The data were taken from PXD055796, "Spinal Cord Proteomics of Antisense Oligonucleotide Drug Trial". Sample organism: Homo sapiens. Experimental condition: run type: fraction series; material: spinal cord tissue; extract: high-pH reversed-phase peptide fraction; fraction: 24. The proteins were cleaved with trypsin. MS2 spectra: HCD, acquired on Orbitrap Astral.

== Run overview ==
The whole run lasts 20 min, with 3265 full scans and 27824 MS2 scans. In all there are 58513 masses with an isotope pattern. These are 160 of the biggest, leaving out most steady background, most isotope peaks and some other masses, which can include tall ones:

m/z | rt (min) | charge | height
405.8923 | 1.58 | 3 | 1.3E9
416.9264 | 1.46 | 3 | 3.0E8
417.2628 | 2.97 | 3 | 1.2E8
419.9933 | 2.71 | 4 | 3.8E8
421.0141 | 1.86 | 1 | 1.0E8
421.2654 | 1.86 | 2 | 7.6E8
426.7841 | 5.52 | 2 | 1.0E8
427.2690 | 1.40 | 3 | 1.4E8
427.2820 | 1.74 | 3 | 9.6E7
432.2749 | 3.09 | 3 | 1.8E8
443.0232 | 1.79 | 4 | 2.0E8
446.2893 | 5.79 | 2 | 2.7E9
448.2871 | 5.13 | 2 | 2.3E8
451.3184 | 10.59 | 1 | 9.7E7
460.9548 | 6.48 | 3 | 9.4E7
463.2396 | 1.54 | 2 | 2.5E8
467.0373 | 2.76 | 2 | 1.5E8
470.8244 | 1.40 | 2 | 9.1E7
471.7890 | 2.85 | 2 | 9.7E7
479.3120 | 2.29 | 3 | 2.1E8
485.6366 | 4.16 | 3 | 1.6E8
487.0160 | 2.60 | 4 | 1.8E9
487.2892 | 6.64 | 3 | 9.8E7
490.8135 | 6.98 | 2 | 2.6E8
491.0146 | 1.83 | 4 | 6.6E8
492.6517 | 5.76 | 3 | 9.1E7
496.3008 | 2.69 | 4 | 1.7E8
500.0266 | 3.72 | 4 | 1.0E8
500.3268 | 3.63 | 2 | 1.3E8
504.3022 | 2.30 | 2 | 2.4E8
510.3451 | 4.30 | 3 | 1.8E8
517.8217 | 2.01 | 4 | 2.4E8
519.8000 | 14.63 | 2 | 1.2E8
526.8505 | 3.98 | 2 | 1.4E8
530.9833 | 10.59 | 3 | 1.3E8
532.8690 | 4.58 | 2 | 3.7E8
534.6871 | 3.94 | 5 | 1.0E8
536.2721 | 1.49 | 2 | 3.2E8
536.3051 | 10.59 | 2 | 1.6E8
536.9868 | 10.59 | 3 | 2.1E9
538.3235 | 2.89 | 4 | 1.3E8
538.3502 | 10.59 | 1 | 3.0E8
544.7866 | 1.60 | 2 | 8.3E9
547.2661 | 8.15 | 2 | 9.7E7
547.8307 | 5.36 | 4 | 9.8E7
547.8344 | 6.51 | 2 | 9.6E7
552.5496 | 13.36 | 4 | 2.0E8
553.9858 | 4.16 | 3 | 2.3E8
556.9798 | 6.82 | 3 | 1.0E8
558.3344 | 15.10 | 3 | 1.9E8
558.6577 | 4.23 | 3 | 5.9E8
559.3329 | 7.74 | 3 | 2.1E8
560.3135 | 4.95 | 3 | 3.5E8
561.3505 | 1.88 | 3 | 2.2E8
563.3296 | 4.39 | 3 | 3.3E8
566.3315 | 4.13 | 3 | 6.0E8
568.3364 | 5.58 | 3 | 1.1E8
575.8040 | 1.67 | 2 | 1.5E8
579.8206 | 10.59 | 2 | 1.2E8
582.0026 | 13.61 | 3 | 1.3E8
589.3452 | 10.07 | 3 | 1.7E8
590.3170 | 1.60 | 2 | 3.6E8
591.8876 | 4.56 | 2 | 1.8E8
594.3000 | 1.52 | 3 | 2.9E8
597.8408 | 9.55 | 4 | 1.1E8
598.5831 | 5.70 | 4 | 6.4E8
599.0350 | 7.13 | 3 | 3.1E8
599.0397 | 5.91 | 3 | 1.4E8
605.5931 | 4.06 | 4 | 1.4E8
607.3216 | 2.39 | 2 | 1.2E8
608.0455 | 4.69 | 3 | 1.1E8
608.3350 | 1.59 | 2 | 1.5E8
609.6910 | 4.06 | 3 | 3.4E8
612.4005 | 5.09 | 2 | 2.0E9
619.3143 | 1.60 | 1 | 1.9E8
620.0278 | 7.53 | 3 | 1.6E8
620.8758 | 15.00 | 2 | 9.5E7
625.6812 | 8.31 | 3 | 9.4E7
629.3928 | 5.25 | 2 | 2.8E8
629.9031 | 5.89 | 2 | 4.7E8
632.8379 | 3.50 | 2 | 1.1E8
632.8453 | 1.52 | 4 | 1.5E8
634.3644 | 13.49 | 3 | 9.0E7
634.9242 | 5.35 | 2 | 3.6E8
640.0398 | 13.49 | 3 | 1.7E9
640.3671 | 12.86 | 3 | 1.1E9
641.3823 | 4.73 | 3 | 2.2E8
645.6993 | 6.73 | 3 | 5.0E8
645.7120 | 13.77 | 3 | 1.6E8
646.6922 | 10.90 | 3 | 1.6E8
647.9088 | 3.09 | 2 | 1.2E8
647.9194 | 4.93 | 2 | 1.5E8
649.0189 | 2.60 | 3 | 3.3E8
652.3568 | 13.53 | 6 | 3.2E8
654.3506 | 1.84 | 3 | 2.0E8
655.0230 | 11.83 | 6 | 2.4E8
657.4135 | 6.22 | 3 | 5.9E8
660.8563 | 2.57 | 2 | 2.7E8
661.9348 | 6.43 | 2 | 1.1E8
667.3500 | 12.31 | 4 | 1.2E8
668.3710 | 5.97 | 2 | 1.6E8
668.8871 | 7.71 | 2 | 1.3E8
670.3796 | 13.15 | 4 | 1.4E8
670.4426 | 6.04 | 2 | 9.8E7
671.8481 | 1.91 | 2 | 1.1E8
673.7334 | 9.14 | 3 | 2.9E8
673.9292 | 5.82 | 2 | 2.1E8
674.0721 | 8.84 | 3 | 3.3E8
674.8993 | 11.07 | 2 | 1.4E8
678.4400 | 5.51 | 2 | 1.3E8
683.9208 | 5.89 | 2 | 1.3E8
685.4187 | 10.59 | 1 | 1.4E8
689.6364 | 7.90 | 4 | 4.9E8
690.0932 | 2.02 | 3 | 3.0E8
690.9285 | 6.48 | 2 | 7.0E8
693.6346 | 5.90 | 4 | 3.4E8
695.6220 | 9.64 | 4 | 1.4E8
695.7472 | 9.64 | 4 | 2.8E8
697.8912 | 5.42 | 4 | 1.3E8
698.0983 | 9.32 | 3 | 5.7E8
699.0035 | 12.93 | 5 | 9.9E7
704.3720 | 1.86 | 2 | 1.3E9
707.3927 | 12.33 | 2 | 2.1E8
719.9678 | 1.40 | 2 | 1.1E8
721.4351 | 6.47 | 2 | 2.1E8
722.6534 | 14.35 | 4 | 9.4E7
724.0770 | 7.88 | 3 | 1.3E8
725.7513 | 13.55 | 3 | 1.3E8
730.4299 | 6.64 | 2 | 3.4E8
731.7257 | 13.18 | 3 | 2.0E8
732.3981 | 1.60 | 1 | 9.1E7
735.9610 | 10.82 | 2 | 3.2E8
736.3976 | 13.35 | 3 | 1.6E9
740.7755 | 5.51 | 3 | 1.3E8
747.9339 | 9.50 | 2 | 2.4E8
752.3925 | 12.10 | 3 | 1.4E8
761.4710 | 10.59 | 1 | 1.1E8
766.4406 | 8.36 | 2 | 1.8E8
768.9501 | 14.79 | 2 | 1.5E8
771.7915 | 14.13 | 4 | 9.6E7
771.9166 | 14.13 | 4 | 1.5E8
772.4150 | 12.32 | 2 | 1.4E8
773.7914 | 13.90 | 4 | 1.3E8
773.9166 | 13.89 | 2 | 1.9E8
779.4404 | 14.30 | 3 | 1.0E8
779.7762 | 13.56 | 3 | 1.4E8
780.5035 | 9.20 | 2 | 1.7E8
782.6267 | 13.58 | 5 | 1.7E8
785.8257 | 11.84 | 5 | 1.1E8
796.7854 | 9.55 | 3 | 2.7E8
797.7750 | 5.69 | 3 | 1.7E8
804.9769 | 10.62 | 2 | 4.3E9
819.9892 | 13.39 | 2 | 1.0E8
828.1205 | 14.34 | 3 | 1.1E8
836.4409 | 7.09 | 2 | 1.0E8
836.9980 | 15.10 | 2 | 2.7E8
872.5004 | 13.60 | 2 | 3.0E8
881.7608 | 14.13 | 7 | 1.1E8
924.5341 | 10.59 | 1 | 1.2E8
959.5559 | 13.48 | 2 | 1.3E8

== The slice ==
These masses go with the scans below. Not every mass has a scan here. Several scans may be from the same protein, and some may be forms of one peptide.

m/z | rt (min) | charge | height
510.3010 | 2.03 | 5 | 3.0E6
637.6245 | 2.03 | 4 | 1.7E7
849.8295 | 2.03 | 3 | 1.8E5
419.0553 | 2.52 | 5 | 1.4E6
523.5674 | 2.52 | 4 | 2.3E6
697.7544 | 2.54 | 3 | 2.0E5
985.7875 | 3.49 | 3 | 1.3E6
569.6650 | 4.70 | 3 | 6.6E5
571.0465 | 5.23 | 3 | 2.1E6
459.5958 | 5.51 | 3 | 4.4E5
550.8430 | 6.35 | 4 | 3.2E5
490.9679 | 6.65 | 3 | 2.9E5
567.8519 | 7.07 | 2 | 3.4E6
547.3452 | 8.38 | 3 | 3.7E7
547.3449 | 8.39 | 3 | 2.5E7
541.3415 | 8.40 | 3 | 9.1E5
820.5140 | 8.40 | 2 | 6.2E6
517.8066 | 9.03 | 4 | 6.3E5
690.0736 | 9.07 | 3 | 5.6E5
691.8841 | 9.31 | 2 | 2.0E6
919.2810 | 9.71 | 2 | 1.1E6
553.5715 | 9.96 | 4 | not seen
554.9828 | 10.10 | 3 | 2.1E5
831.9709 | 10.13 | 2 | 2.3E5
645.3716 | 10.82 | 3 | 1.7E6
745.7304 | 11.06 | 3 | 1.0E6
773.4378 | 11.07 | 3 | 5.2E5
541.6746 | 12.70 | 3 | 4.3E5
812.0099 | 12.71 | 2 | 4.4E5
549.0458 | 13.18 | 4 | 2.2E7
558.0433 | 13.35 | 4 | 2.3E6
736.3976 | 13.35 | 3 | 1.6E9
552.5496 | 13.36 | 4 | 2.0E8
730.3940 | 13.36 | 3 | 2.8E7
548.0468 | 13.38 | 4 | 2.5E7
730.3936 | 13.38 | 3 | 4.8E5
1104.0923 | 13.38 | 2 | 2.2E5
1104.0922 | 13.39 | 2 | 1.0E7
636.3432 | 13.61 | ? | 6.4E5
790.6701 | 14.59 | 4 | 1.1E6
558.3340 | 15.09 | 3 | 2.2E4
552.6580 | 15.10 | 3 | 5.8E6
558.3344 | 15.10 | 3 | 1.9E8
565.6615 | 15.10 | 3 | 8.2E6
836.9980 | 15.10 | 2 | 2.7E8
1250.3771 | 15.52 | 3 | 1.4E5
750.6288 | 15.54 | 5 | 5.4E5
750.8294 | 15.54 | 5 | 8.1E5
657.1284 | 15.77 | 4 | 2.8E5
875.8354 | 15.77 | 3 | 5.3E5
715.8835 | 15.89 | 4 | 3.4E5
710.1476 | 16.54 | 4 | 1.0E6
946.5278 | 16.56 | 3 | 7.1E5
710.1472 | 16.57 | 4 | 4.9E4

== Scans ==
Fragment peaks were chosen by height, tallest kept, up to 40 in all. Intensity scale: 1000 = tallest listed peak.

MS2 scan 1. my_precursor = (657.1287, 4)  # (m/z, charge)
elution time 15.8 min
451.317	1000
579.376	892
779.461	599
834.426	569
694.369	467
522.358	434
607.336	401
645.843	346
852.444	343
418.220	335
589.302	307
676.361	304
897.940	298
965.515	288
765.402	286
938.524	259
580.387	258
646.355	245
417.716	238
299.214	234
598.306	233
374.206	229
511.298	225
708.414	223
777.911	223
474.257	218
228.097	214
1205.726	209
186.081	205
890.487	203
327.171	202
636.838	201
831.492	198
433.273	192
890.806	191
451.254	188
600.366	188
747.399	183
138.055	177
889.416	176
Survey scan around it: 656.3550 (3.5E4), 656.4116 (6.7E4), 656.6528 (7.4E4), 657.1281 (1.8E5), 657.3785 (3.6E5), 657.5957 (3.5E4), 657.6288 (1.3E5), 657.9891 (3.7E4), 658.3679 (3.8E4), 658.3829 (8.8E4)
Proposed peptide: (tmtpro)-QSSSASLETLLALLQAEGAK(tmtpro)
Conf.: 99%
From: Vacuolar protein sorting-associated protein 37B (VPS37B, Q9H9H4)
Fragment assignments:
433.273: b1
451.317: y1
522.358: y2
579.376: y3
607.336: b3
676.361: b4-H2O
694.369: b4
708.414: y4
747.399: b5-H2O
765.402: b5
779.461: y5
834.426: b6-H2O
852.444: b6
890.487: y6-NH3
965.515: b7

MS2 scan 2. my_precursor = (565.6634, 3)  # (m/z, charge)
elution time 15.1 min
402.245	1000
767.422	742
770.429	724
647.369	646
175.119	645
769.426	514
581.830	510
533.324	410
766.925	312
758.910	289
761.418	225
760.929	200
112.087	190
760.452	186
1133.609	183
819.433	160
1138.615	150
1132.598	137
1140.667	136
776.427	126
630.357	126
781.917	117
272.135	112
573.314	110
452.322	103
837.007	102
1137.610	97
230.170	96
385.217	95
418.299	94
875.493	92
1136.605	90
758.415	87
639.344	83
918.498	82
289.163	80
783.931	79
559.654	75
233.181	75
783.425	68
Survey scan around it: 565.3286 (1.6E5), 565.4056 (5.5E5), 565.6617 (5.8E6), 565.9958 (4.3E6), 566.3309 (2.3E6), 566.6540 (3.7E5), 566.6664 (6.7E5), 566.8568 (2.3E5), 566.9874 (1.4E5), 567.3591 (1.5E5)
Proposed peptide: unassigned

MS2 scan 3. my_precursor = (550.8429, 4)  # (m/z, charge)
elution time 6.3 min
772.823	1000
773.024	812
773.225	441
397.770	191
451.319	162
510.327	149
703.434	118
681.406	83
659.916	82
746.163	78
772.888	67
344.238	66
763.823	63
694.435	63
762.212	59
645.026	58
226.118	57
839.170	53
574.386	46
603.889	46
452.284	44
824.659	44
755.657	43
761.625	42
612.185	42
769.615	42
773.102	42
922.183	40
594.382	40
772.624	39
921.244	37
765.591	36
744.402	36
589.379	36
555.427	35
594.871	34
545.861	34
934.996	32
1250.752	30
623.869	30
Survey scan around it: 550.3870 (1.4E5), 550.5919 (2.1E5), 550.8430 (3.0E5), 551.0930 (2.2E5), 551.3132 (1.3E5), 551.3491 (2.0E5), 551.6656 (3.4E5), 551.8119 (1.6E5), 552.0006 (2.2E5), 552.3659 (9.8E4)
Proposed peptide: (tmtpro)-GK(tmtpro)PQVSISITEK(tmtpro) with an M+1 precursor
Conf.: 99%
From: AP-5 complex subunit mu-1 (AP5M1, Q9H0R1)
Fragment assignments:
397.770: b2^2
451.319: y1
510.327: b4^2
659.916: b7^2
681.406: y3
694.435: b8-H2O^2
703.434: b8^2

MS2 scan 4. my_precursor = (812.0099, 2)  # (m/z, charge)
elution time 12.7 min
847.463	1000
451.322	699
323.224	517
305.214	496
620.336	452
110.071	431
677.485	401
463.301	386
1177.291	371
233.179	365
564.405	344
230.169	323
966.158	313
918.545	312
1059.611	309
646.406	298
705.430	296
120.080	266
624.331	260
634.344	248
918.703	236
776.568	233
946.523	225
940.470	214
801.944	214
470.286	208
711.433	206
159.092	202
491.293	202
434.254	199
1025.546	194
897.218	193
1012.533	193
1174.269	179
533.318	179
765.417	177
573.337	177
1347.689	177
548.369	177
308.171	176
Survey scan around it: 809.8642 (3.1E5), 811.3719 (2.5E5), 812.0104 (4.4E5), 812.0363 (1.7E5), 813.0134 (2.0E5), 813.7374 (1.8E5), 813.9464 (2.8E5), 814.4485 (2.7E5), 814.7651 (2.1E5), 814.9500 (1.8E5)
Proposed peptide: (tmtpro)-WEINVIIK(tmtpro)
Conf.: 99%
From: Intermembrane lipid transfer protein VPS13A (VPS13A, Q96RL7)
Fragment assignments:
159.092: imm. W
305.214: cleaved tag
451.322: y1
463.301: a1
491.293: b1
564.405: y2
620.336: b2
677.485: y3
705.430: a3
776.568: y4
847.463: b4
946.523: b5
1059.611: b6

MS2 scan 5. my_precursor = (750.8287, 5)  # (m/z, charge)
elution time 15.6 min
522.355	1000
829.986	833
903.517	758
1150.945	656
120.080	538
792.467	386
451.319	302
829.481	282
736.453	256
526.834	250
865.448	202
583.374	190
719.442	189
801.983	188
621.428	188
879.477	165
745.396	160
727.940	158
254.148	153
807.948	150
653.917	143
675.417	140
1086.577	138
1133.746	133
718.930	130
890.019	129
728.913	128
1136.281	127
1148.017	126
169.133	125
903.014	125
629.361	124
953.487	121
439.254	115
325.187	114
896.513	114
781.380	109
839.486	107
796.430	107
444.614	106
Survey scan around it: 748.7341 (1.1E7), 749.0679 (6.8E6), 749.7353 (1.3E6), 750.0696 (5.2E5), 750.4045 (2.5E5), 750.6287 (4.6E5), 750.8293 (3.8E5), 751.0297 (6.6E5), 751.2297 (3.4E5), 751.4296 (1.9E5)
Proposed peptide: (tmtpro)-K(tmtpro)LDSLTTSFGFPVGAATLVDEVGVDVAK(tmtpro) with an M+1 precursor
Conf.: 90%
From: Trifunctional enzyme subunit alpha, mitochondrial (HADHA, P40939)
Fragment assignments:
120.080: imm. F
254.148: internal PVG
325.187: internal PVGA
451.319: y1
522.355: y2
526.834: b4^2
583.374: b5^2
621.428: y3
675.417: b7-H2O^2
718.930: b8-H2O^2
727.940: b8^2
736.453: y4
792.467: b9-H2O^2
829.986: b10^2
903.517: b11^2

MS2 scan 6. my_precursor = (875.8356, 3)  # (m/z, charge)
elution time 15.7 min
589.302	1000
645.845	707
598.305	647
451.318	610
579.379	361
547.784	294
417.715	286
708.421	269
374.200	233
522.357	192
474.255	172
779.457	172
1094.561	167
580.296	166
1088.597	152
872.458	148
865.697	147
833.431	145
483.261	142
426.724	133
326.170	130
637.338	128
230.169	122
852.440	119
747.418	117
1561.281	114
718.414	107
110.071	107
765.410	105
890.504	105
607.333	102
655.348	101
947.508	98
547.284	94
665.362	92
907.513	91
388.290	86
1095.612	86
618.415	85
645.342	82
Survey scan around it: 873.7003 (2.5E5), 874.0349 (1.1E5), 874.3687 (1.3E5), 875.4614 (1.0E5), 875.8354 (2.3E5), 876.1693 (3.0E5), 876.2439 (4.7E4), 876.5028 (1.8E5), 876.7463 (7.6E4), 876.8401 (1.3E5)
Same neutral mass as scan 1, in a different charge state and at about the same time. The peaks in common include scan 1's b3, b5, b6, y1, y2, y3, y4 and y5.
Proposed peptide: (tmtpro)-QSSSASLETLLALLQAEGAK(tmtpro)
Conf.: 99%
From: Vacuolar protein sorting-associated protein 37B (VPS37B, Q9H9H4)
Fragment assignments:
451.318: y1
522.357: y2
579.379: y3
607.333: b3
708.421: y4
765.410: b5
779.457: y5
852.440: b6
890.504: y6-NH3
907.513: y6
947.508: b7-H2O
1088.597: y19-NH3^2
1094.561: b8

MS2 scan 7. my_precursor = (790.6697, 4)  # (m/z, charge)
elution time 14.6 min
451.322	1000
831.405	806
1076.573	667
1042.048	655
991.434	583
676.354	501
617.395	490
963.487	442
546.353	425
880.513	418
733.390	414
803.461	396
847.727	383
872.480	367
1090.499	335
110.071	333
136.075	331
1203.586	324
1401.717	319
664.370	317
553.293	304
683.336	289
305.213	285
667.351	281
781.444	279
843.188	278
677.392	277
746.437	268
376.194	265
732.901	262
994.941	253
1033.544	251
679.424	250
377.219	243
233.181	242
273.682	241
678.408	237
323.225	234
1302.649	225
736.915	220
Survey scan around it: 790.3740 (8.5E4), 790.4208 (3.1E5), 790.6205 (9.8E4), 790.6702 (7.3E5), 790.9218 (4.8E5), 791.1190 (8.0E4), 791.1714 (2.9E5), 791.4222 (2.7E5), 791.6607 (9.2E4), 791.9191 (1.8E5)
Proposed peptide: (tmtpro)-LQAEGC(cam)LPPSLTSVVVIVC(cam)GGNNINSR with an M+1 precursor
Conf.: 99%
From: Serine dehydratase-like (SDSL, Q96GA7)
Fragment assignments:
305.213: cleaved tag
376.194: y3
546.353: b2
617.395: b3
746.437: b4
803.461: b5
831.405: y8
963.487: b6
991.434: y9
1033.544: y20-NH3^2
1042.048: y20^2
1076.573: b7
1090.499: y10
1203.586: y11
1302.649: y12
1401.717: y13

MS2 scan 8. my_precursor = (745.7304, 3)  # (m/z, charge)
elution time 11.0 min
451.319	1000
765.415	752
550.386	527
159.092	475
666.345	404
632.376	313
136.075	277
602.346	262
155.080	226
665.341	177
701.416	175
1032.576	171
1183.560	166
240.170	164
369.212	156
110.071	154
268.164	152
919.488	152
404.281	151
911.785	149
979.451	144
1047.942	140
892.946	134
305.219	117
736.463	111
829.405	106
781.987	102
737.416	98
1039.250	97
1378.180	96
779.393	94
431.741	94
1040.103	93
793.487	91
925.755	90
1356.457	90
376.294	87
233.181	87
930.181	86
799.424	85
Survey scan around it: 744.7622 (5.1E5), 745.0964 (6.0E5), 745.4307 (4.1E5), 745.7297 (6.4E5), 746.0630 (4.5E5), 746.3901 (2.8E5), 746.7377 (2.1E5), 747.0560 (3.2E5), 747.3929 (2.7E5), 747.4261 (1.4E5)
Proposed peptide: (tmtpro)-VM(ox)DVPGLYC(cam)SGWVK(tmtpro)
Conf.: 99%
From: NADPH:adrenodoxin oxidoreductase, mitochondrial (FDXR, P22570)
Fragment assignments:
136.075: imm. Y
155.080: internal PG
159.092: imm. W
268.164: internal PGL
404.281: b1
451.319: y1
550.386: y2
602.346: b3-CH4SO
666.345: b3
701.416: b4-CH4SO
736.463: y3
737.416: a4
765.415: b4
793.487: y4
919.488: b6
1032.576: b7

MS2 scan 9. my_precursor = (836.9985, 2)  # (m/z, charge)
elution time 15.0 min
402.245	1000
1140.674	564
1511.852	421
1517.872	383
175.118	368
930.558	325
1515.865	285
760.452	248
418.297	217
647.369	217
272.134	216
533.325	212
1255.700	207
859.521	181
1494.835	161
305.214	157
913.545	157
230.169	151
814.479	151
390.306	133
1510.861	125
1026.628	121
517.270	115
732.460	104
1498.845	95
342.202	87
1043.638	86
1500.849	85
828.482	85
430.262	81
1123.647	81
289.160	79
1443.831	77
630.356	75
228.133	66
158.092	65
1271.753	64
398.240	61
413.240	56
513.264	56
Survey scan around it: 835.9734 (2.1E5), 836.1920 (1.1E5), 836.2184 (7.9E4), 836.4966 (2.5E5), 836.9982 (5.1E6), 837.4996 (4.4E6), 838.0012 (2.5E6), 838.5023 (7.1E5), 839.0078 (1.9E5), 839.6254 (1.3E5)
Proposed peptide: (tmtpro)-LDNLVAILDINR
Conf.: 99%
From: Transketolase (TKT, P29401)
Fragment assignments:
158.092: y1-NH3
175.118: y1
228.133: internal NL
272.134: y2-NH3
289.160: y2
305.214: cleaved tag
342.202: internal ILD
390.306: a1
398.240: internal NLVA
402.245: y3
413.240: internal AILD
418.297: b1
517.270: y4
533.325: b2
630.356: y5
647.369: b3
732.460: a4
760.452: b4
814.479: y7
828.482: precursor-NH3^2
859.521: b5
913.545: y8
930.558: b6
1026.628: y9
1043.638: b7
1123.647: y10-NH3
1140.674: y10
1255.700: y11
1271.753: b9

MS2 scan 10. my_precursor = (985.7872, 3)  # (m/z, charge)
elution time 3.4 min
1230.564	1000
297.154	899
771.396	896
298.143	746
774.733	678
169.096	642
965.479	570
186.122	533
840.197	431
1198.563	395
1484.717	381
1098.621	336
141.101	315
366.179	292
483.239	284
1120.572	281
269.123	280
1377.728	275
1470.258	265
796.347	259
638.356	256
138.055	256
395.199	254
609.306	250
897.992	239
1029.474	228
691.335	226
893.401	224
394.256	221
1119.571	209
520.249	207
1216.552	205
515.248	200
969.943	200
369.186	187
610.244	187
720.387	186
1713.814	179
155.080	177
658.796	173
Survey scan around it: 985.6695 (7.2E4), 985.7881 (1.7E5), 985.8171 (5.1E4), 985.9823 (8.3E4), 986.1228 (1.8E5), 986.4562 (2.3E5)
Proposed peptide: (ac)-SAPAQPPAEGTEGTAPGGGPPGPPPNM(ox)TSNR
Conf.: 60%
Alternatives: other, 40%
From: Vesicle-associated membrane protein 1 (VAMP1, P23763), if the peptide is right
Fragment assignments:
298.143: b3
515.248: y9^2
691.335: b7
965.479: y9-CH4SO
1029.474: y9
1484.717: y16-CH4SO

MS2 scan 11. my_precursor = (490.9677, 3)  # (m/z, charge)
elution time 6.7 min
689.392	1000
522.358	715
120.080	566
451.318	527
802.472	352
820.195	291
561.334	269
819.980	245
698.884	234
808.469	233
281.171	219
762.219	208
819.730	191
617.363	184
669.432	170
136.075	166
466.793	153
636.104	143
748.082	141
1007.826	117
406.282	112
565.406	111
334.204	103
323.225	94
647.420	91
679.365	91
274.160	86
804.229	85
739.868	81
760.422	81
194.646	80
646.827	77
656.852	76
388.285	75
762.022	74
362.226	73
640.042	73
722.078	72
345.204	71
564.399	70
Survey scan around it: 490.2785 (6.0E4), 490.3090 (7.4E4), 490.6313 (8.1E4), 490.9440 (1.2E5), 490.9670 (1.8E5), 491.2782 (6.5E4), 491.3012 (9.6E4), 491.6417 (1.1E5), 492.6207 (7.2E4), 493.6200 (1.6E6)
Proposed peptide: (tmtpro)-AGGAAGLFAK(tmtpro)
Conf.: 99%
From: Bridging integrator 2 (BIN2, Q9UBW5)
Fragment assignments:
120.080: imm. F
451.318: y1
522.358: y2
561.334: b4
669.432: y3
689.392: b6
802.472: b7

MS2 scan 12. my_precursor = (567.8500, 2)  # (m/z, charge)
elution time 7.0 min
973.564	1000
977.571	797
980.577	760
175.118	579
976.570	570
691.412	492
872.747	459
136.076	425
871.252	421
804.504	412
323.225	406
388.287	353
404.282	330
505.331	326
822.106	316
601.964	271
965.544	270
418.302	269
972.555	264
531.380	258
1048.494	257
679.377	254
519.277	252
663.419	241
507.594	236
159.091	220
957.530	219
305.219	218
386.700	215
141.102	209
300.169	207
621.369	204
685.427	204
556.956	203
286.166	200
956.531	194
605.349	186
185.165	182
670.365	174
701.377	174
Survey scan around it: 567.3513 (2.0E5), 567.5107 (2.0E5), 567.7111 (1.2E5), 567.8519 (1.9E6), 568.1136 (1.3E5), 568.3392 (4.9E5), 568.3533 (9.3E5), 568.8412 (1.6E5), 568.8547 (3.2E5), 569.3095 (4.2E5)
Proposed peptide: (tmtpro)-TVWLVGR
Conf.: 95%
From: NADPH:adrenodoxin oxidoreductase, mitochondrial (FDXR, P22570)
Fragment assignments:
159.091: imm. W
175.118: y1
505.331: b2
663.419: a3
691.412: b3
804.504: b4

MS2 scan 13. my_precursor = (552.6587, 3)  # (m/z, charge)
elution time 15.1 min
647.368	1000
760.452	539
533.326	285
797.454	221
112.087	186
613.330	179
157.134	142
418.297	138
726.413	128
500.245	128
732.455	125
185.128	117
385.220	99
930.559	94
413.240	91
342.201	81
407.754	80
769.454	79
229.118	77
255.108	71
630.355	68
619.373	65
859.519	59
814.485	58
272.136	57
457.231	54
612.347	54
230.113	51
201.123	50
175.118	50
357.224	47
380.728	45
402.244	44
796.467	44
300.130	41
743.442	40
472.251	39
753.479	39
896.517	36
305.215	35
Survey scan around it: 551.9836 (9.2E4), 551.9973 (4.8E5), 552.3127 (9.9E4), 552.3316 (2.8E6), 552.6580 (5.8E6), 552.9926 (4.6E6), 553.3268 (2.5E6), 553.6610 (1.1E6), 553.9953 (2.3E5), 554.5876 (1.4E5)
Proposed peptide: none found

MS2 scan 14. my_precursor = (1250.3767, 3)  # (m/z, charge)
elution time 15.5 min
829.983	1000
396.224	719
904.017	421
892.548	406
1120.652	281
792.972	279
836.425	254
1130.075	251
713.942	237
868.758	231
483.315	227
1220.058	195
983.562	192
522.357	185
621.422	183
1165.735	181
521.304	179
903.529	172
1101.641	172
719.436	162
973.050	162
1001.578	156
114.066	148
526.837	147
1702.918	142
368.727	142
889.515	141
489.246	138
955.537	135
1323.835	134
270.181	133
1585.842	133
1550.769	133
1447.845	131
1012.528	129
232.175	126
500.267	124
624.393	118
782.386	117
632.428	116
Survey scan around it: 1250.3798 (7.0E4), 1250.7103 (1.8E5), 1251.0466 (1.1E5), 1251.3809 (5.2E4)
Proposed peptide: (tmtpro)-K(tmtpro)LDSLTTSFGFPVGAATLVDEVGVDVAK(tmtpro)
Conf.: 90%
From: Trifunctional enzyme subunit alpha, mitochondrial (HADHA, P40939)
Fragment assignments:
368.727: y4^2
396.224: internal PVGAA
483.315: b3^2
522.357: y2
526.837: b4^2
621.422: y3
719.436: y4-NH3
792.972: b9-NH3^2
829.983: b10^2
892.548: y6
903.529: b11^2
1001.578: b13^2
1120.652: y8
1165.735: b5
1447.845: y11

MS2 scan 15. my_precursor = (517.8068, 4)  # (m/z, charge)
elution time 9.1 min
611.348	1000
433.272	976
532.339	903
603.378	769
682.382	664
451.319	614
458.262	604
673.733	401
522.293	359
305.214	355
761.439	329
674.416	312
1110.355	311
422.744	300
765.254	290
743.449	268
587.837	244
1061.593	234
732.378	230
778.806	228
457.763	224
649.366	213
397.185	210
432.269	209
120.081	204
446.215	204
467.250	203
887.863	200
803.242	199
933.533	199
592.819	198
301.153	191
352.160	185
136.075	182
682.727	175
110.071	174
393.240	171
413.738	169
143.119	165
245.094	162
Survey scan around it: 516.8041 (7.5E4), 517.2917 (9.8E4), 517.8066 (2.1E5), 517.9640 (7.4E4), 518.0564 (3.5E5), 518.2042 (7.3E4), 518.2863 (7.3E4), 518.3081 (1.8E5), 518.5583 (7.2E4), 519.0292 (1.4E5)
Proposed peptide: (tmtpro)-QVAASTAQLLVAC(cam)K(tmtpro)
Conf.: 99%
From: Talin-1 (TLN1, Q9Y490) (or a close relative)
Fragment assignments:
305.214: cleaved tag
433.272: b1
451.319: y1
532.339: b2
603.378: b3
611.348: y2
674.416: b4
682.382: y3
761.439: b5
933.533: b7
1061.593: b8

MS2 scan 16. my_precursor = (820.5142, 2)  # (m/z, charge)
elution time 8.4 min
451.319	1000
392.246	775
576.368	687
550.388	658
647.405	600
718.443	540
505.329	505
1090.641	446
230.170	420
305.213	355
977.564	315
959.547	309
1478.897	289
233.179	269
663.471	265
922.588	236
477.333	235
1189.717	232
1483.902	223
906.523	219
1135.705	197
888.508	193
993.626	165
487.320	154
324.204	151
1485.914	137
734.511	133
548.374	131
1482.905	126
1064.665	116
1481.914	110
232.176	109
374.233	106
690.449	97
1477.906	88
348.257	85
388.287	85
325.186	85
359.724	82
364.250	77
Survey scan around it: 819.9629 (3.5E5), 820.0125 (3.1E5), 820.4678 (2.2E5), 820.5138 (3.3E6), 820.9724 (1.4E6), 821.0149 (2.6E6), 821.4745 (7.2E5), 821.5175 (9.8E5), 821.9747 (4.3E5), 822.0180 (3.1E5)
Proposed peptide: (tmtpro)-SIAAATSALVK(tmtpro)
Conf.: 99%
From: Talin-1 (TLN1, Q9Y490) (or a close relative)
Fragment assignments:
305.213: cleaved tag
364.250: a1
392.246: b1
451.319: y1
477.333: a2
487.320: b2-H2O
505.329: b2
548.374: a3
550.388: y2
576.368: b3
647.405: b4
663.471: y3
690.449: a5
718.443: b5
734.511: y4
888.508: b7-H2O
906.523: b7
922.588: y6
959.547: b8-H2O
977.564: b8
993.626: y7
1064.665: y8
1090.641: b9
1135.705: y9
1189.717: b10

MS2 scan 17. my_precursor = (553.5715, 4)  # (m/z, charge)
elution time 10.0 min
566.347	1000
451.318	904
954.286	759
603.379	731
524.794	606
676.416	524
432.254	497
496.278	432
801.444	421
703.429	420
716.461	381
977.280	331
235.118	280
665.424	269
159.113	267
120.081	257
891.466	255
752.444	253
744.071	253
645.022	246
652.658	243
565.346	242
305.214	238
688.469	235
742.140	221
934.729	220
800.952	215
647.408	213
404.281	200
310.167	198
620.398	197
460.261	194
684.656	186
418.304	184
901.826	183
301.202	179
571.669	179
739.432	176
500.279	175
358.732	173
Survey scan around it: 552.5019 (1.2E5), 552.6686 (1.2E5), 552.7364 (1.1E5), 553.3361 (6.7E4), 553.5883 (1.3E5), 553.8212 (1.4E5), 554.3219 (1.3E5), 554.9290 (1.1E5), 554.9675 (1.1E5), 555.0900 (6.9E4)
Proposed peptide: (tmtpro)-LGAGLM(ox)GAGIAQVSVDK(tmtpro)
Conf.: 90%
From: Trifunctional enzyme subunit alpha, mitochondrial (HADHA, P40939)
Fragment assignments:
305.214: cleaved tag
418.304: b1
451.318: y1
566.347: y2
603.379: b4
647.408: y3-H2O
665.424: y3
688.469: a5
716.461: b5
752.444: y4

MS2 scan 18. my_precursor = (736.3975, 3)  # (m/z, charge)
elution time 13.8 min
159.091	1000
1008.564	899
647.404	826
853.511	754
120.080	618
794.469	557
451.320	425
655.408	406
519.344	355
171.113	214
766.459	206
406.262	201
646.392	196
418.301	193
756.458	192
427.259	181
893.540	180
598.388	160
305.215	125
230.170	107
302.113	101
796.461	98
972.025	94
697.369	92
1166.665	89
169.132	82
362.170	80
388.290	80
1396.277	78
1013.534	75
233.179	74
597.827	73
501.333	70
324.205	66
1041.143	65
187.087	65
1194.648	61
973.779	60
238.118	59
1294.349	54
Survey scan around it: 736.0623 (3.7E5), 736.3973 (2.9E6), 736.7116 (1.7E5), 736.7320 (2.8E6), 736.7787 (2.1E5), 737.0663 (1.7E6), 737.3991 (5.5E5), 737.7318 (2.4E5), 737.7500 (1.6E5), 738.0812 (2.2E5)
Proposed peptide: (tmtpro)-TIQFVDWC(cam)PTGFK(tmtpro)
Conf.: 99%
From: Tubulin alpha-1A chain (TUBA1A, Q71U36) (or a close relative)
Fragment assignments:
120.080: imm. F
159.091: imm. W
302.113: internal DW
305.215: cleaved tag
362.170: internal FVD
406.262: b1
427.259: y5^2
451.320: y1
501.333: b2-H2O
519.344: b2
598.388: y2
647.404: b3
655.408: y3
756.458: y4
794.469: b4
853.511: y5
893.540: b5
1008.564: b6
1013.534: y6
1194.648: b7

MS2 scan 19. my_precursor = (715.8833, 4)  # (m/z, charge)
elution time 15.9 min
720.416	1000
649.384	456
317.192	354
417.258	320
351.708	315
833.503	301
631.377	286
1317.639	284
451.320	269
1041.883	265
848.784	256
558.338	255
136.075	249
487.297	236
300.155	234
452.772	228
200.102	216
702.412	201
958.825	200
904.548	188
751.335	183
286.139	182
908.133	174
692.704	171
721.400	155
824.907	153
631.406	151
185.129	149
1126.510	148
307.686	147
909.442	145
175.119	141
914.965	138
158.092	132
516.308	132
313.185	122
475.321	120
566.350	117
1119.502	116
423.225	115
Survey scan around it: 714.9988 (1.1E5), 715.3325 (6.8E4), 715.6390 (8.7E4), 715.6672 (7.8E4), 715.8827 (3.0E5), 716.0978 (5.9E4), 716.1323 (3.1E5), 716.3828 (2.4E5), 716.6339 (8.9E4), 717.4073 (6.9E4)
Proposed peptide: (tmtpro)-AVSSAIAQLLGEVAQGN(-nh3)ENYAGIAAR
Conf.: 15%
Alternatives: (tmtpro)-AVSSAIAQLLGEVAQGNEN(-nh3)YAGIAAR, 15%; (tmtpro)-AVSSAIAQLLGEVAQ(-nh3)GNENYAGIAAR, 5%; other, 65%
Too few site-determining ions to place the modification firmly.
From: Talin-1 (TLN1, Q9Y490), if the peptide is right
Fragment assignments under the best match:
136.075: imm. Y
158.092: y1-NH3
175.119: y1
185.129: internal AI
200.102: internal AQ
286.139: internal GEV
300.155: internal LGE
313.185: internal IAQ
317.192: y3
475.321: b2
487.297: y5
558.338: y6
631.377: b4-H2O
649.384: b4
702.412: b5-H2O
720.416: b5
721.400: y7
833.503: b6
904.548: b7
914.965: y18^2
1317.639: y13

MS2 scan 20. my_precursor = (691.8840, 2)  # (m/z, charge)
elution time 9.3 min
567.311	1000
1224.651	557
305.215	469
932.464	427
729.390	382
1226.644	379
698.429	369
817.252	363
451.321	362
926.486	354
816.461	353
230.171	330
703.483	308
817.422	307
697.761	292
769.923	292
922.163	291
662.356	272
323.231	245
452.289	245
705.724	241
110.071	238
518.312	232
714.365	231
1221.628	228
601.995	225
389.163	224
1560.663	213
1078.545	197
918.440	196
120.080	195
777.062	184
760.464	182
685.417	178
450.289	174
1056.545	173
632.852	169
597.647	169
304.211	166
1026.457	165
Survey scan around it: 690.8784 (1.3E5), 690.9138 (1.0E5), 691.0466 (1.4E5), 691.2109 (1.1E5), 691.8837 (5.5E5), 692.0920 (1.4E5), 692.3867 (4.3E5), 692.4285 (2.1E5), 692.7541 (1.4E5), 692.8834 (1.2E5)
Proposed peptide: unassigned

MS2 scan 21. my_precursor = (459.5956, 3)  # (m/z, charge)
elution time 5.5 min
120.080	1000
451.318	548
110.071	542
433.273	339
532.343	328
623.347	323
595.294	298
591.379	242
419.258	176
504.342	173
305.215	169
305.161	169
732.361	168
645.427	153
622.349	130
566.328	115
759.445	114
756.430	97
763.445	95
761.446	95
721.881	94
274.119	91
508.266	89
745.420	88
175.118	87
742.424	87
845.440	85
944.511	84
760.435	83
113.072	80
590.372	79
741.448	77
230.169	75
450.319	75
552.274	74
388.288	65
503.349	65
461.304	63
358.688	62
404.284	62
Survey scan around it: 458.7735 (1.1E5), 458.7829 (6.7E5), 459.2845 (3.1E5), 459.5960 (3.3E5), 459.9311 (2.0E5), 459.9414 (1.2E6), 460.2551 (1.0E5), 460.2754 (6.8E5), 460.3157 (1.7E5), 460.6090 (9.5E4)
Proposed peptide: (tmtpro)-QVLHSWFR
Conf.: 99%
From: Growth/differentiation factor 11 (GDF11, O95390)
Fragment assignments:
110.071: imm. H
120.080: imm. F
175.118: y1
274.119: internal SW
305.161: y2-NH3
305.215: cleaved tag
433.273: b1
504.342: a2
508.266: y3
532.343: b2
595.294: y4
645.427: b3
732.361: y5
845.440: y6
944.511: y7

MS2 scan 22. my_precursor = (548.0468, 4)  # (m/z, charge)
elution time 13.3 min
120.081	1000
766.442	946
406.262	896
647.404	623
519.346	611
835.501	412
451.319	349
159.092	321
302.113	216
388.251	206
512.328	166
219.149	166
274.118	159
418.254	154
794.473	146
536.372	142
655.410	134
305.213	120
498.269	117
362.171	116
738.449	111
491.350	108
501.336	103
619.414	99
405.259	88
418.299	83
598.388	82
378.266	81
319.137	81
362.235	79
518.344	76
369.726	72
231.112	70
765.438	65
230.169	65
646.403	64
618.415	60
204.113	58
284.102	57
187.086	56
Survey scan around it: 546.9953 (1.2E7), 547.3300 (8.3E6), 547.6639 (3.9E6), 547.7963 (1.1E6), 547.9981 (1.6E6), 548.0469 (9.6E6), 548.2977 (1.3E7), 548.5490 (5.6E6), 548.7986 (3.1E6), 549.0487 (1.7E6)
Against scan 18, this peptide measures about 18.01 Da lighter. Shared peaks include that scan's b1, b2, b3, b4, y1, y2 and y3. Shifted by that mass, divided by the ion's charge: that scan's y4 to 738.449, y5 to 835.501, y5^2 to 418.254.
Proposed peptide: (tmtpro)-TIQFVDWC(cam)PT(-h2o)GFK(tmtpro)
Conf.: 90%
From: Tubulin alpha-1A chain (TUBA1A, Q71U36) (or a close relative)
Fragment assignments:
120.081: imm. F
159.092: imm. W
274.118: internal DW-CO
302.113: internal DW
305.213: cleaved tag
362.171: internal FVD
369.726: y4^2
378.266: a1
406.262: b1
418.254: y5^2
451.319: y1
491.350: a2
498.269: y6^2
501.336: b2-H2O
519.346: b2
598.388: y2
619.414: a3
647.404: b3
655.410: y3
738.449: y4
794.473: b4
835.501: y5

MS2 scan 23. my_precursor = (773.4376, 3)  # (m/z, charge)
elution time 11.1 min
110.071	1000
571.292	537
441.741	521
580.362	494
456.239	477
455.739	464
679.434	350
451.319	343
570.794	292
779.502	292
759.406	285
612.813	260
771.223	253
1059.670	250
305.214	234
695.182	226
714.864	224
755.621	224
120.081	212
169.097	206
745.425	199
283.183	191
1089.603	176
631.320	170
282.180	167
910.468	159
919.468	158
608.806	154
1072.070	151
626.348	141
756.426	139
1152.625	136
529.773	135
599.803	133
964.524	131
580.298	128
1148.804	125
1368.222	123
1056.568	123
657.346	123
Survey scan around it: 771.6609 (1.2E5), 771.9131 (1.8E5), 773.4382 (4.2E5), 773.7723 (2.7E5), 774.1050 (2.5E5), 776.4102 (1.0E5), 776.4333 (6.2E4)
Proposed peptide: (tmtpro)-TYGFHFTTPALVVEK(tmtpro)
Conf.: 90%
From: Cytoplasmic dynein 1 light intermediate chain 2 (DYNC1LI2, O43237)
Fragment assignments:
110.071: imm. H
120.081: imm. F
282.180: internal PAL
305.214: cleaved tag
451.319: y1
455.739: b5^2
456.239: b5^2+i
570.794: b7-H2O^2
580.362: y2
626.348: b3
679.434: y3
910.468: b5
1059.670: y7

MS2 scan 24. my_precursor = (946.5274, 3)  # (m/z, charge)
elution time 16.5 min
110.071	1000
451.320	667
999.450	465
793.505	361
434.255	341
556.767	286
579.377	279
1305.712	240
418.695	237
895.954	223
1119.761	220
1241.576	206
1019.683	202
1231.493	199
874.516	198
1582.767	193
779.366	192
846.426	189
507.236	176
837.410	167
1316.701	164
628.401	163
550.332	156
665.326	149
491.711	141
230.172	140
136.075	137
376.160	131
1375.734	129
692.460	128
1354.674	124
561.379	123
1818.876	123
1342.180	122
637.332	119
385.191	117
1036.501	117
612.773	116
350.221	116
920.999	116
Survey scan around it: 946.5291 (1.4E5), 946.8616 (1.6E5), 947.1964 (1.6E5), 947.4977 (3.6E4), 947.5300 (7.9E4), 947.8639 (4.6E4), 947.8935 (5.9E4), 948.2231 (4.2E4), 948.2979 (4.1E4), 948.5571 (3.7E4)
Proposed peptide: (tmtpro)-EC(cam)ANGYLELLDHVLLTLQK(tmtpro)
Conf.: 99%
From: Talin-1 (TLN1, Q9Y490)
Fragment assignments:
110.071: imm. H
136.075: imm. Y
434.255: b1
451.320: y1
579.377: y2
628.401: y8^2
637.332: a3
665.326: b3
692.460: y3
779.366: b4
793.505: y4
999.450: b6
1019.683: y6
1241.576: b8
1354.674: b9
1582.767: b11
1818.876: b13

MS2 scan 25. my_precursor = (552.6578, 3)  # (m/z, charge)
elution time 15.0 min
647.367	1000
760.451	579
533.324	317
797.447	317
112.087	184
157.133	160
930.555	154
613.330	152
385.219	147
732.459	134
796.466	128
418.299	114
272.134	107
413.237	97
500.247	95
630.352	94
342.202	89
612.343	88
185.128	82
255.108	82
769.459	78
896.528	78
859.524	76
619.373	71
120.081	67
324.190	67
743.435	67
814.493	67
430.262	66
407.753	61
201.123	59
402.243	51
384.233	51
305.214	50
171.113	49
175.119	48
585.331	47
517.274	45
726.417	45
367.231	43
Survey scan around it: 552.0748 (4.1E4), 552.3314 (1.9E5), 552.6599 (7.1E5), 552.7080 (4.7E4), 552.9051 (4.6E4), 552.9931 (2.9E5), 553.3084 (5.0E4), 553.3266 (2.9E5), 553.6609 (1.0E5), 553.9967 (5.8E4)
Proposed peptide: no confident match

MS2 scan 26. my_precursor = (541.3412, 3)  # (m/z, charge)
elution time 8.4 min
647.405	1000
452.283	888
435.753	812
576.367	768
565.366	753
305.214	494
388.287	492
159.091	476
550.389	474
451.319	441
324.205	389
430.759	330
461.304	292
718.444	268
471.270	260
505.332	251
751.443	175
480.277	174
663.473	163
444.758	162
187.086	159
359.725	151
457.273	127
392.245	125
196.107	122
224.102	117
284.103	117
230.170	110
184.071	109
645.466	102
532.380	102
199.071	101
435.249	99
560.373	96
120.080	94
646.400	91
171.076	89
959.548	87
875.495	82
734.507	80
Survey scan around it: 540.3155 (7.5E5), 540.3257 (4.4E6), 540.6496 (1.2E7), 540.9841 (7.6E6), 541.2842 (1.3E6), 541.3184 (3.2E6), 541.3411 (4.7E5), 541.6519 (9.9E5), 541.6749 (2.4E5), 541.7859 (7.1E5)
Against scan 16, the neutral mass is about 18.01 Da lighter. The peaks in common include that scan's b2, b3, b4, b5, y1, y2, y3 and y4. Moved by the same mass: scan 16's b8 to 959.548.
Proposed peptide: (tmtpro)-SIAAAT(-h2o)SALVK(tmtpro)
Conf.: 50%
Alternatives: (tmtpro)-SIAAATS(-h2o)ALVK(tmtpro), 35%
Too few site-determining ions to place the modification firmly.
From: Talin-1 (TLN1, Q9Y490) (or a close relative)
Fragment assignments under the best match:
305.214: cleaved tag
392.245: b1
451.319: y1
505.332: b2
532.380: y2-H2O
550.389: y2
576.367: b3
645.466: y3-H2O
647.405: b4
663.473: y3
718.444: b5
734.507: y4
959.548: b8

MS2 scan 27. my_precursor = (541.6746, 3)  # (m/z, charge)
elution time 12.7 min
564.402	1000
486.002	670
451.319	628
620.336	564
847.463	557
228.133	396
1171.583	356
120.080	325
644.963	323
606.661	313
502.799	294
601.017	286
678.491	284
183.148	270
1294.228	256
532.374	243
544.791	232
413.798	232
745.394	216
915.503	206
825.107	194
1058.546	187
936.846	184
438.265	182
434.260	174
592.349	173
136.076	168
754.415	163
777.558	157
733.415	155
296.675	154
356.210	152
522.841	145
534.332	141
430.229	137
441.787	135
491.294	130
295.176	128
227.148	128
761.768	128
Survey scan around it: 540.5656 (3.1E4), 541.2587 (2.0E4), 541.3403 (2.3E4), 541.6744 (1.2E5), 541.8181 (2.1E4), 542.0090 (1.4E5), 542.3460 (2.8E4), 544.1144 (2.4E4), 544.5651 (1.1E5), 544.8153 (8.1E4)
The same neutral mass as scan 4, at another charge and at about the same time. Recurring here: that scan's b1, b2, b4, y1 and y2.
Proposed peptide: (tmtpro)-WEINVIIK(tmtpro)
Conf.: 99%
From: Intermembrane lipid transfer protein VPS13A (VPS13A, Q96RL7)
Fragment assignments:
451.319: y1
491.294: b1
564.402: y2
620.336: b2
733.415: b3
847.463: b4

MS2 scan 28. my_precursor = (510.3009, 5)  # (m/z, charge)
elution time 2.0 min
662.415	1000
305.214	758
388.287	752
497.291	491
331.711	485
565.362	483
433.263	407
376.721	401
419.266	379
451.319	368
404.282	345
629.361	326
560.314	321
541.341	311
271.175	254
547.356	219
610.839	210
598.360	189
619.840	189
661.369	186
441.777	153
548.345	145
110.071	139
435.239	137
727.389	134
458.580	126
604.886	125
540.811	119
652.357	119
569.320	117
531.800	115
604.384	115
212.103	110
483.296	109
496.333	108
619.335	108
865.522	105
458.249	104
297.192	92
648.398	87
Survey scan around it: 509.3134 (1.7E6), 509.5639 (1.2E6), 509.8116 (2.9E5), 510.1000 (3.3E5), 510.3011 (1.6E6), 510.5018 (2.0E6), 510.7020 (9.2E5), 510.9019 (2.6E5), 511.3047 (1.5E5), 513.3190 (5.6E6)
Proposed peptide: (tmtpro)-VHGPGIQSGTTNK(tmtpro)PNK(tmtpro)
Conf.: 99%
From: Filamin-A (FLNA, P21333)
Fragment assignments:
110.071: imm. H
212.103: internal PN
271.175: b2^2
305.214: cleaved tag
331.711: y3^2
376.721: b5^2
404.282: b1
433.263: b6^2
451.319: y1
497.291: b7^2
531.800: b8-H2O^2
540.811: b8^2
541.341: b2
547.356: y2-H2O
560.314: b9-H2O^2
565.362: y2
569.320: b9^2
598.360: b3
604.886: y5^2
610.839: b10-H2O^2
619.840: b10^2
629.361: b13^3
648.398: internal TNK(tmtpro)
661.369: b11-H2O^2
662.415: y3
727.389: b12^2
865.522: b6

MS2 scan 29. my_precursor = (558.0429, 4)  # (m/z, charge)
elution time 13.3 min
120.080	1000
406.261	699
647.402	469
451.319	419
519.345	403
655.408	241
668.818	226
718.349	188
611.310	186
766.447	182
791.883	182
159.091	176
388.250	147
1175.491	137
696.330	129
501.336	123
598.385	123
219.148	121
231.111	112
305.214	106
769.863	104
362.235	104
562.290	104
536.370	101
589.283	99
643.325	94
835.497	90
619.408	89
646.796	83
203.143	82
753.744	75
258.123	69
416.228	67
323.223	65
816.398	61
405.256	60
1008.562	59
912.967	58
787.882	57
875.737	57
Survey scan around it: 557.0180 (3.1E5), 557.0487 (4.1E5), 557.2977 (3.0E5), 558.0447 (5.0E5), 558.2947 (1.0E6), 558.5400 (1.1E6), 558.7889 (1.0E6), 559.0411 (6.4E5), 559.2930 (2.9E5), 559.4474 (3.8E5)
Proposed peptide: no confident match

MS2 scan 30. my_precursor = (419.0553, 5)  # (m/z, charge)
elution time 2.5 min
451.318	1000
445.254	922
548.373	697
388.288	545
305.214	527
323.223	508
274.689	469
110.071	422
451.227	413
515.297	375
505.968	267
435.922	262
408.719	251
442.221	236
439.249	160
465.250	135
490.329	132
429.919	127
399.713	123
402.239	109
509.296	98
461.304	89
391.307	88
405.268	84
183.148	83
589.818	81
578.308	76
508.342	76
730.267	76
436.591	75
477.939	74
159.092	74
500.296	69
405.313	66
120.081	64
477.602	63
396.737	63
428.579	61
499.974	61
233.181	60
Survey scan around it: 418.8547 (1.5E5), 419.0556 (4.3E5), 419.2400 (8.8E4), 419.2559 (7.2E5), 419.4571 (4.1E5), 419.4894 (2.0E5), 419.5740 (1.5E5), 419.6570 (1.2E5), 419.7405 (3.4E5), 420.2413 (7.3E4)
Proposed peptide: (tmtpro)-ESWHGK(tmtpro)PLPK(tmtpro)
Conf.: 85%
Alternatives: other, 15%
From: Transketolase (TKT, P29401)
Fragment assignments:
110.071: imm. H
159.092: imm. W
274.689: y2^2
305.214: cleaved tag
442.221: b5-H2O^2
445.254: b6^3
451.227: b5^2
451.318: y1
477.602: b7^3
477.939: b7^3+i
490.329: internal GK(tmtpro)
515.297: b8^3
548.373: y2

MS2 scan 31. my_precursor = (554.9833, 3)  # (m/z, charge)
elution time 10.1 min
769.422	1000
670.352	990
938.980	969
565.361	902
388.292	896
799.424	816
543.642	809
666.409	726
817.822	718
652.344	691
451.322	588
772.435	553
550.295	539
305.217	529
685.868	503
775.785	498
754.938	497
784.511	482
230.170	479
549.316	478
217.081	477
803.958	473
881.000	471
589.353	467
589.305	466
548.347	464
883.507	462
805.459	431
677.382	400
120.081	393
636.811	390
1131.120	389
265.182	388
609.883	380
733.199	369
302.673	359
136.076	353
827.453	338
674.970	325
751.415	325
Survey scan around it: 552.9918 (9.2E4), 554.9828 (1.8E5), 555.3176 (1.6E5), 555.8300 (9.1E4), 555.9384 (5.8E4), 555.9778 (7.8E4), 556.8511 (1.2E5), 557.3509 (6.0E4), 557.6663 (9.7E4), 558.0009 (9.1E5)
Proposed peptide: (tmtpro)-FMSVLDTNK(tmtpro)
Conf.: 99%
From: Protein S100-A3 (S100A3, P33764)
Fragment assignments:
120.081: imm. F
451.322: y1
565.361: y2
652.344: b3-H2O
666.409: y3
670.352: b3
751.415: b4-H2O
769.422: b4

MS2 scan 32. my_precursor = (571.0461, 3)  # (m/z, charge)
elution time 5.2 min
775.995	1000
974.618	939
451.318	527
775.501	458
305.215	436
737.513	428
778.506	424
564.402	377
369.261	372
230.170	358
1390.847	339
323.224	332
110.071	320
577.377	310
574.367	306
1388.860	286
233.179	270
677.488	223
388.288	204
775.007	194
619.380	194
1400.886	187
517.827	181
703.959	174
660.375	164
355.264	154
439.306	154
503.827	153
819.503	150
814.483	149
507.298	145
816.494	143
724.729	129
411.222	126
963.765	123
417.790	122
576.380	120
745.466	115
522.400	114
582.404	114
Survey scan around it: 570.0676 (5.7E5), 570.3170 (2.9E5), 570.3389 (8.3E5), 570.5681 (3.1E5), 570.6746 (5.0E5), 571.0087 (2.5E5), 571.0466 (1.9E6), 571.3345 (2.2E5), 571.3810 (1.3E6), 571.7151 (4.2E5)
Proposed peptide: (tmtpro)-K(tmtpro)PAELLK(tmtpro)
Conf.: 98%
From: Transketolase (TKT, P29401)
Fragment assignments:
305.215: cleaved tag
369.261: b1^2
411.222: internal PAEL
417.790: b2^2
451.318: y1
517.827: b4^2
564.402: y2
574.367: b5^2
677.488: y3
737.513: b1
974.618: y6

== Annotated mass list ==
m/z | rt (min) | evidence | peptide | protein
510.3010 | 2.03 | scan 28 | (tmtpro)-VHGPGIQSGTTNK(tmtpro)PNK(tmtpro) | FLNA
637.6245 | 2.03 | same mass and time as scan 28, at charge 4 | (tmtpro)-VHGPGIQSGTTNK(tmtpro)PNK(tmtpro) | FLNA
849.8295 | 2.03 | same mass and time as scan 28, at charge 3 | (tmtpro)-VHGPGIQSGTTNK(tmtpro)PNK(tmtpro) | FLNA
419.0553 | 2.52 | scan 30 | (tmtpro)-ESWHGK(tmtpro)PLPK(tmtpro) | TKT
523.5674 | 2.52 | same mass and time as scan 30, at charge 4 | (tmtpro)-ESWHGK(tmtpro)PLPK(tmtpro) | TKT
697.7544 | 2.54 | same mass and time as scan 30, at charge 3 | (tmtpro)-ESWHGK(tmtpro)PLPK(tmtpro) | TKT
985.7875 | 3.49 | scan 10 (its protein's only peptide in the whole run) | (ac)-SAPAQPPAEGTEGTAPGGGPPGPPPNM(ox)TSNR (uncertain) | VAMP1, if the peptide is right (rests on one peptide)
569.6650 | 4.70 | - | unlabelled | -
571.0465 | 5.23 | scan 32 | (tmtpro)-K(tmtpro)PAELLK(tmtpro) | TKT
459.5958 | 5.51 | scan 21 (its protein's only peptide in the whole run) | (tmtpro)-QVLHSWFR | GDF11 (rests on one peptide)
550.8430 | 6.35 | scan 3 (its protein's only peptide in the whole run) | (tmtpro)-GK(tmtpro)PQVSISITEK(tmtpro) with an M+1 precursor | AP5M1 (rests on one peptide)
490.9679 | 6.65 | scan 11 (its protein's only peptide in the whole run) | (tmtpro)-AGGAAGLFAK(tmtpro) | BIN2 (rests on one peptide)
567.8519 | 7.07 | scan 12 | (tmtpro)-TVWLVGR | FDXR
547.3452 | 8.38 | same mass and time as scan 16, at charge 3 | (tmtpro)-SIAAATSALVK(tmtpro) | TLN1 (or a close relative)
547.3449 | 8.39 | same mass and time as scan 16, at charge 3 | (tmtpro)-SIAAATSALVK(tmtpro) | TLN1 (or a close relative)
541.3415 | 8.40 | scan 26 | (tmtpro)-SIAAAT(-h2o)SALVK(tmtpro) (site uncertain) | TLN1 (or a close relative)
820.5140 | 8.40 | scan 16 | (tmtpro)-SIAAATSALVK(tmtpro) | TLN1 (or a close relative)
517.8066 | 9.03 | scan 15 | (tmtpro)-QVAASTAQLLVAC(cam)K(tmtpro) | TLN1 (or a close relative)
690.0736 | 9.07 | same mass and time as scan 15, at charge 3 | (tmtpro)-QVAASTAQLLVAC(cam)K(tmtpro) | TLN1 (or a close relative)
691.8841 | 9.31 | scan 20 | unlabelled | -
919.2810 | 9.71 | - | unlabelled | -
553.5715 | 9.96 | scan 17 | (tmtpro)-LGAGLM(ox)GAGIAQVSVDK(tmtpro) | HADHA
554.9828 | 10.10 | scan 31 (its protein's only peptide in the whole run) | (tmtpro)-FMSVLDTNK(tmtpro) | S100A3 (rests on one peptide)
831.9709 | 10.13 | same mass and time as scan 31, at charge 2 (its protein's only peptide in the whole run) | (tmtpro)-FMSVLDTNK(tmtpro) | S100A3 (rests on one peptide)
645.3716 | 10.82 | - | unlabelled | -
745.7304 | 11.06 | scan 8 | (tmtpro)-VM(ox)DVPGLYC(cam)SGWVK(tmtpro) | FDXR
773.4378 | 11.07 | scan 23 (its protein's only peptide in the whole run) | (tmtpro)-TYGFHFTTPALVVEK(tmtpro) | DYNC1LI2 (rests on one peptide)
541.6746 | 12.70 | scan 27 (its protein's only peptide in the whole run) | (tmtpro)-WEINVIIK(tmtpro) | VPS13A (rests on one peptide)
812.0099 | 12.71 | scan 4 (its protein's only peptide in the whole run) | (tmtpro)-WEINVIIK(tmtpro) | VPS13A (rests on one peptide)
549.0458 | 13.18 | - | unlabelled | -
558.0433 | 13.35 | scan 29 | unlabelled | -
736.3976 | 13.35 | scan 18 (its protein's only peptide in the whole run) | (tmtpro)-TIQFVDWC(cam)PTGFK(tmtpro) | TUBA1A (or a close relative) (rests on one peptide)
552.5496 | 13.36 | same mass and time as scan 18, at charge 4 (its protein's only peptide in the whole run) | (tmtpro)-TIQFVDWC(cam)PTGFK(tmtpro) | TUBA1A (or a close relative) (rests on one peptide)
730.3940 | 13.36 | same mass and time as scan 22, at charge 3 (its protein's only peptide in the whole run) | (tmtpro)-TIQFVDWC(cam)PT(-h2o)GFK(tmtpro) | TUBA1A (or a close relative) (rests on one peptide)
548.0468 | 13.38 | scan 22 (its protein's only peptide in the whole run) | (tmtpro)-TIQFVDWC(cam)PT(-h2o)GFK(tmtpro) | TUBA1A (or a close relative) (rests on one peptide)
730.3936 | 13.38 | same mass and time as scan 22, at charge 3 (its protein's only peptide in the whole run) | (tmtpro)-TIQFVDWC(cam)PT(-h2o)GFK(tmtpro) | TUBA1A (or a close relative) (rests on one peptide)
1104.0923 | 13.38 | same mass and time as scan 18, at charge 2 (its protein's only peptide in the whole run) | (tmtpro)-TIQFVDWC(cam)PTGFK(tmtpro) | TUBA1A (or a close relative) (rests on one peptide)
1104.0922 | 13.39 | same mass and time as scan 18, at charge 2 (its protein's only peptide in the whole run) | (tmtpro)-TIQFVDWC(cam)PTGFK(tmtpro) | TUBA1A (or a close relative) (rests on one peptide)
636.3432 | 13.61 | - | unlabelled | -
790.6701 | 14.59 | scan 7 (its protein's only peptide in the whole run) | (tmtpro)-LQAEGC(cam)LPPSLTSVVVIVC(cam)GGNNINSR with an M+1 precursor | SDSL (rests on one peptide)
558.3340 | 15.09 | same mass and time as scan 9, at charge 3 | (tmtpro)-LDNLVAILDINR | TKT
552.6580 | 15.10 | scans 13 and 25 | unlabelled | -
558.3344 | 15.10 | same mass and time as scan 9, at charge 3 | (tmtpro)-LDNLVAILDINR | TKT
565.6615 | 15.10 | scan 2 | unlabelled | -
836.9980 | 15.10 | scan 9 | (tmtpro)-LDNLVAILDINR | TKT
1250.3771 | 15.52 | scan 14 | (tmtpro)-K(tmtpro)LDSLTTSFGFPVGAATLVDEVGVDVAK(tmtpro) | HADHA
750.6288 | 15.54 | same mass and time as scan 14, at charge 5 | (tmtpro)-K(tmtpro)LDSLTTSFGFPVGAATLVDEVGVDVAK(tmtpro) | HADHA
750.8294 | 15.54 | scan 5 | (tmtpro)-K(tmtpro)LDSLTTSFGFPVGAATLVDEVGVDVAK(tmtpro) with an M+1 precursor | HADHA
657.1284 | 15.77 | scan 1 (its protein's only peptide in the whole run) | (tmtpro)-QSSSASLETLLALLQAEGAK(tmtpro) | VPS37B (rests on one peptide)
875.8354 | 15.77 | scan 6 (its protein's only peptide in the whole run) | (tmtpro)-QSSSASLETLLALLQAEGAK(tmtpro) | VPS37B (rests on one peptide)
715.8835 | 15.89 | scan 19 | (tmtpro)-AVSSAIAQLLGEVAQGN(-nh3)ENYAGIAAR (only a guess) | TLN1, if the peptide is right
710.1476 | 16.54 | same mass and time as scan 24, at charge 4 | (tmtpro)-EC(cam)ANGYLELLDHVLLTLQK(tmtpro) | TLN1
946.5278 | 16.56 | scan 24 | (tmtpro)-EC(cam)ANGYLELLDHVLLTLQK(tmtpro) | TLN1
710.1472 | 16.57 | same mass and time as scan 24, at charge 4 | (tmtpro)-EC(cam)ANGYLELLDHVLLTLQK(tmtpro) | TLN1

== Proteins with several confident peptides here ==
- Scans 5, 14 and 17: 2 peptides of Trifunctional enzyme subunit alpha, mitochondrial (HADHA, P40939). These scans cover residues 367-383 and 570-597 of its 763 residues.
- Scans 8 and 12: 2 peptides of NADPH:adrenodoxin oxidoreductase, mitochondrial (FDXR, P22570). These scans cover residues 222-228 and 387-400 of its 491 residues.
- Scans 9, 30 and 32: 3 peptides of Transketolase (TKT, P29401). These scans cover residues 175-186, 255-264 and 597-603 of its 623 residues.
- Scans 15, 16, 24 and 26: 3 peptides of Talin-1 (TLN1, Q9Y490). These scans cover residues 2242-2260, 2351-2361 and 2430-2443 of its 2541 residues. 2 of the peptides could also come from a close relative. Scan 19 may belong here too.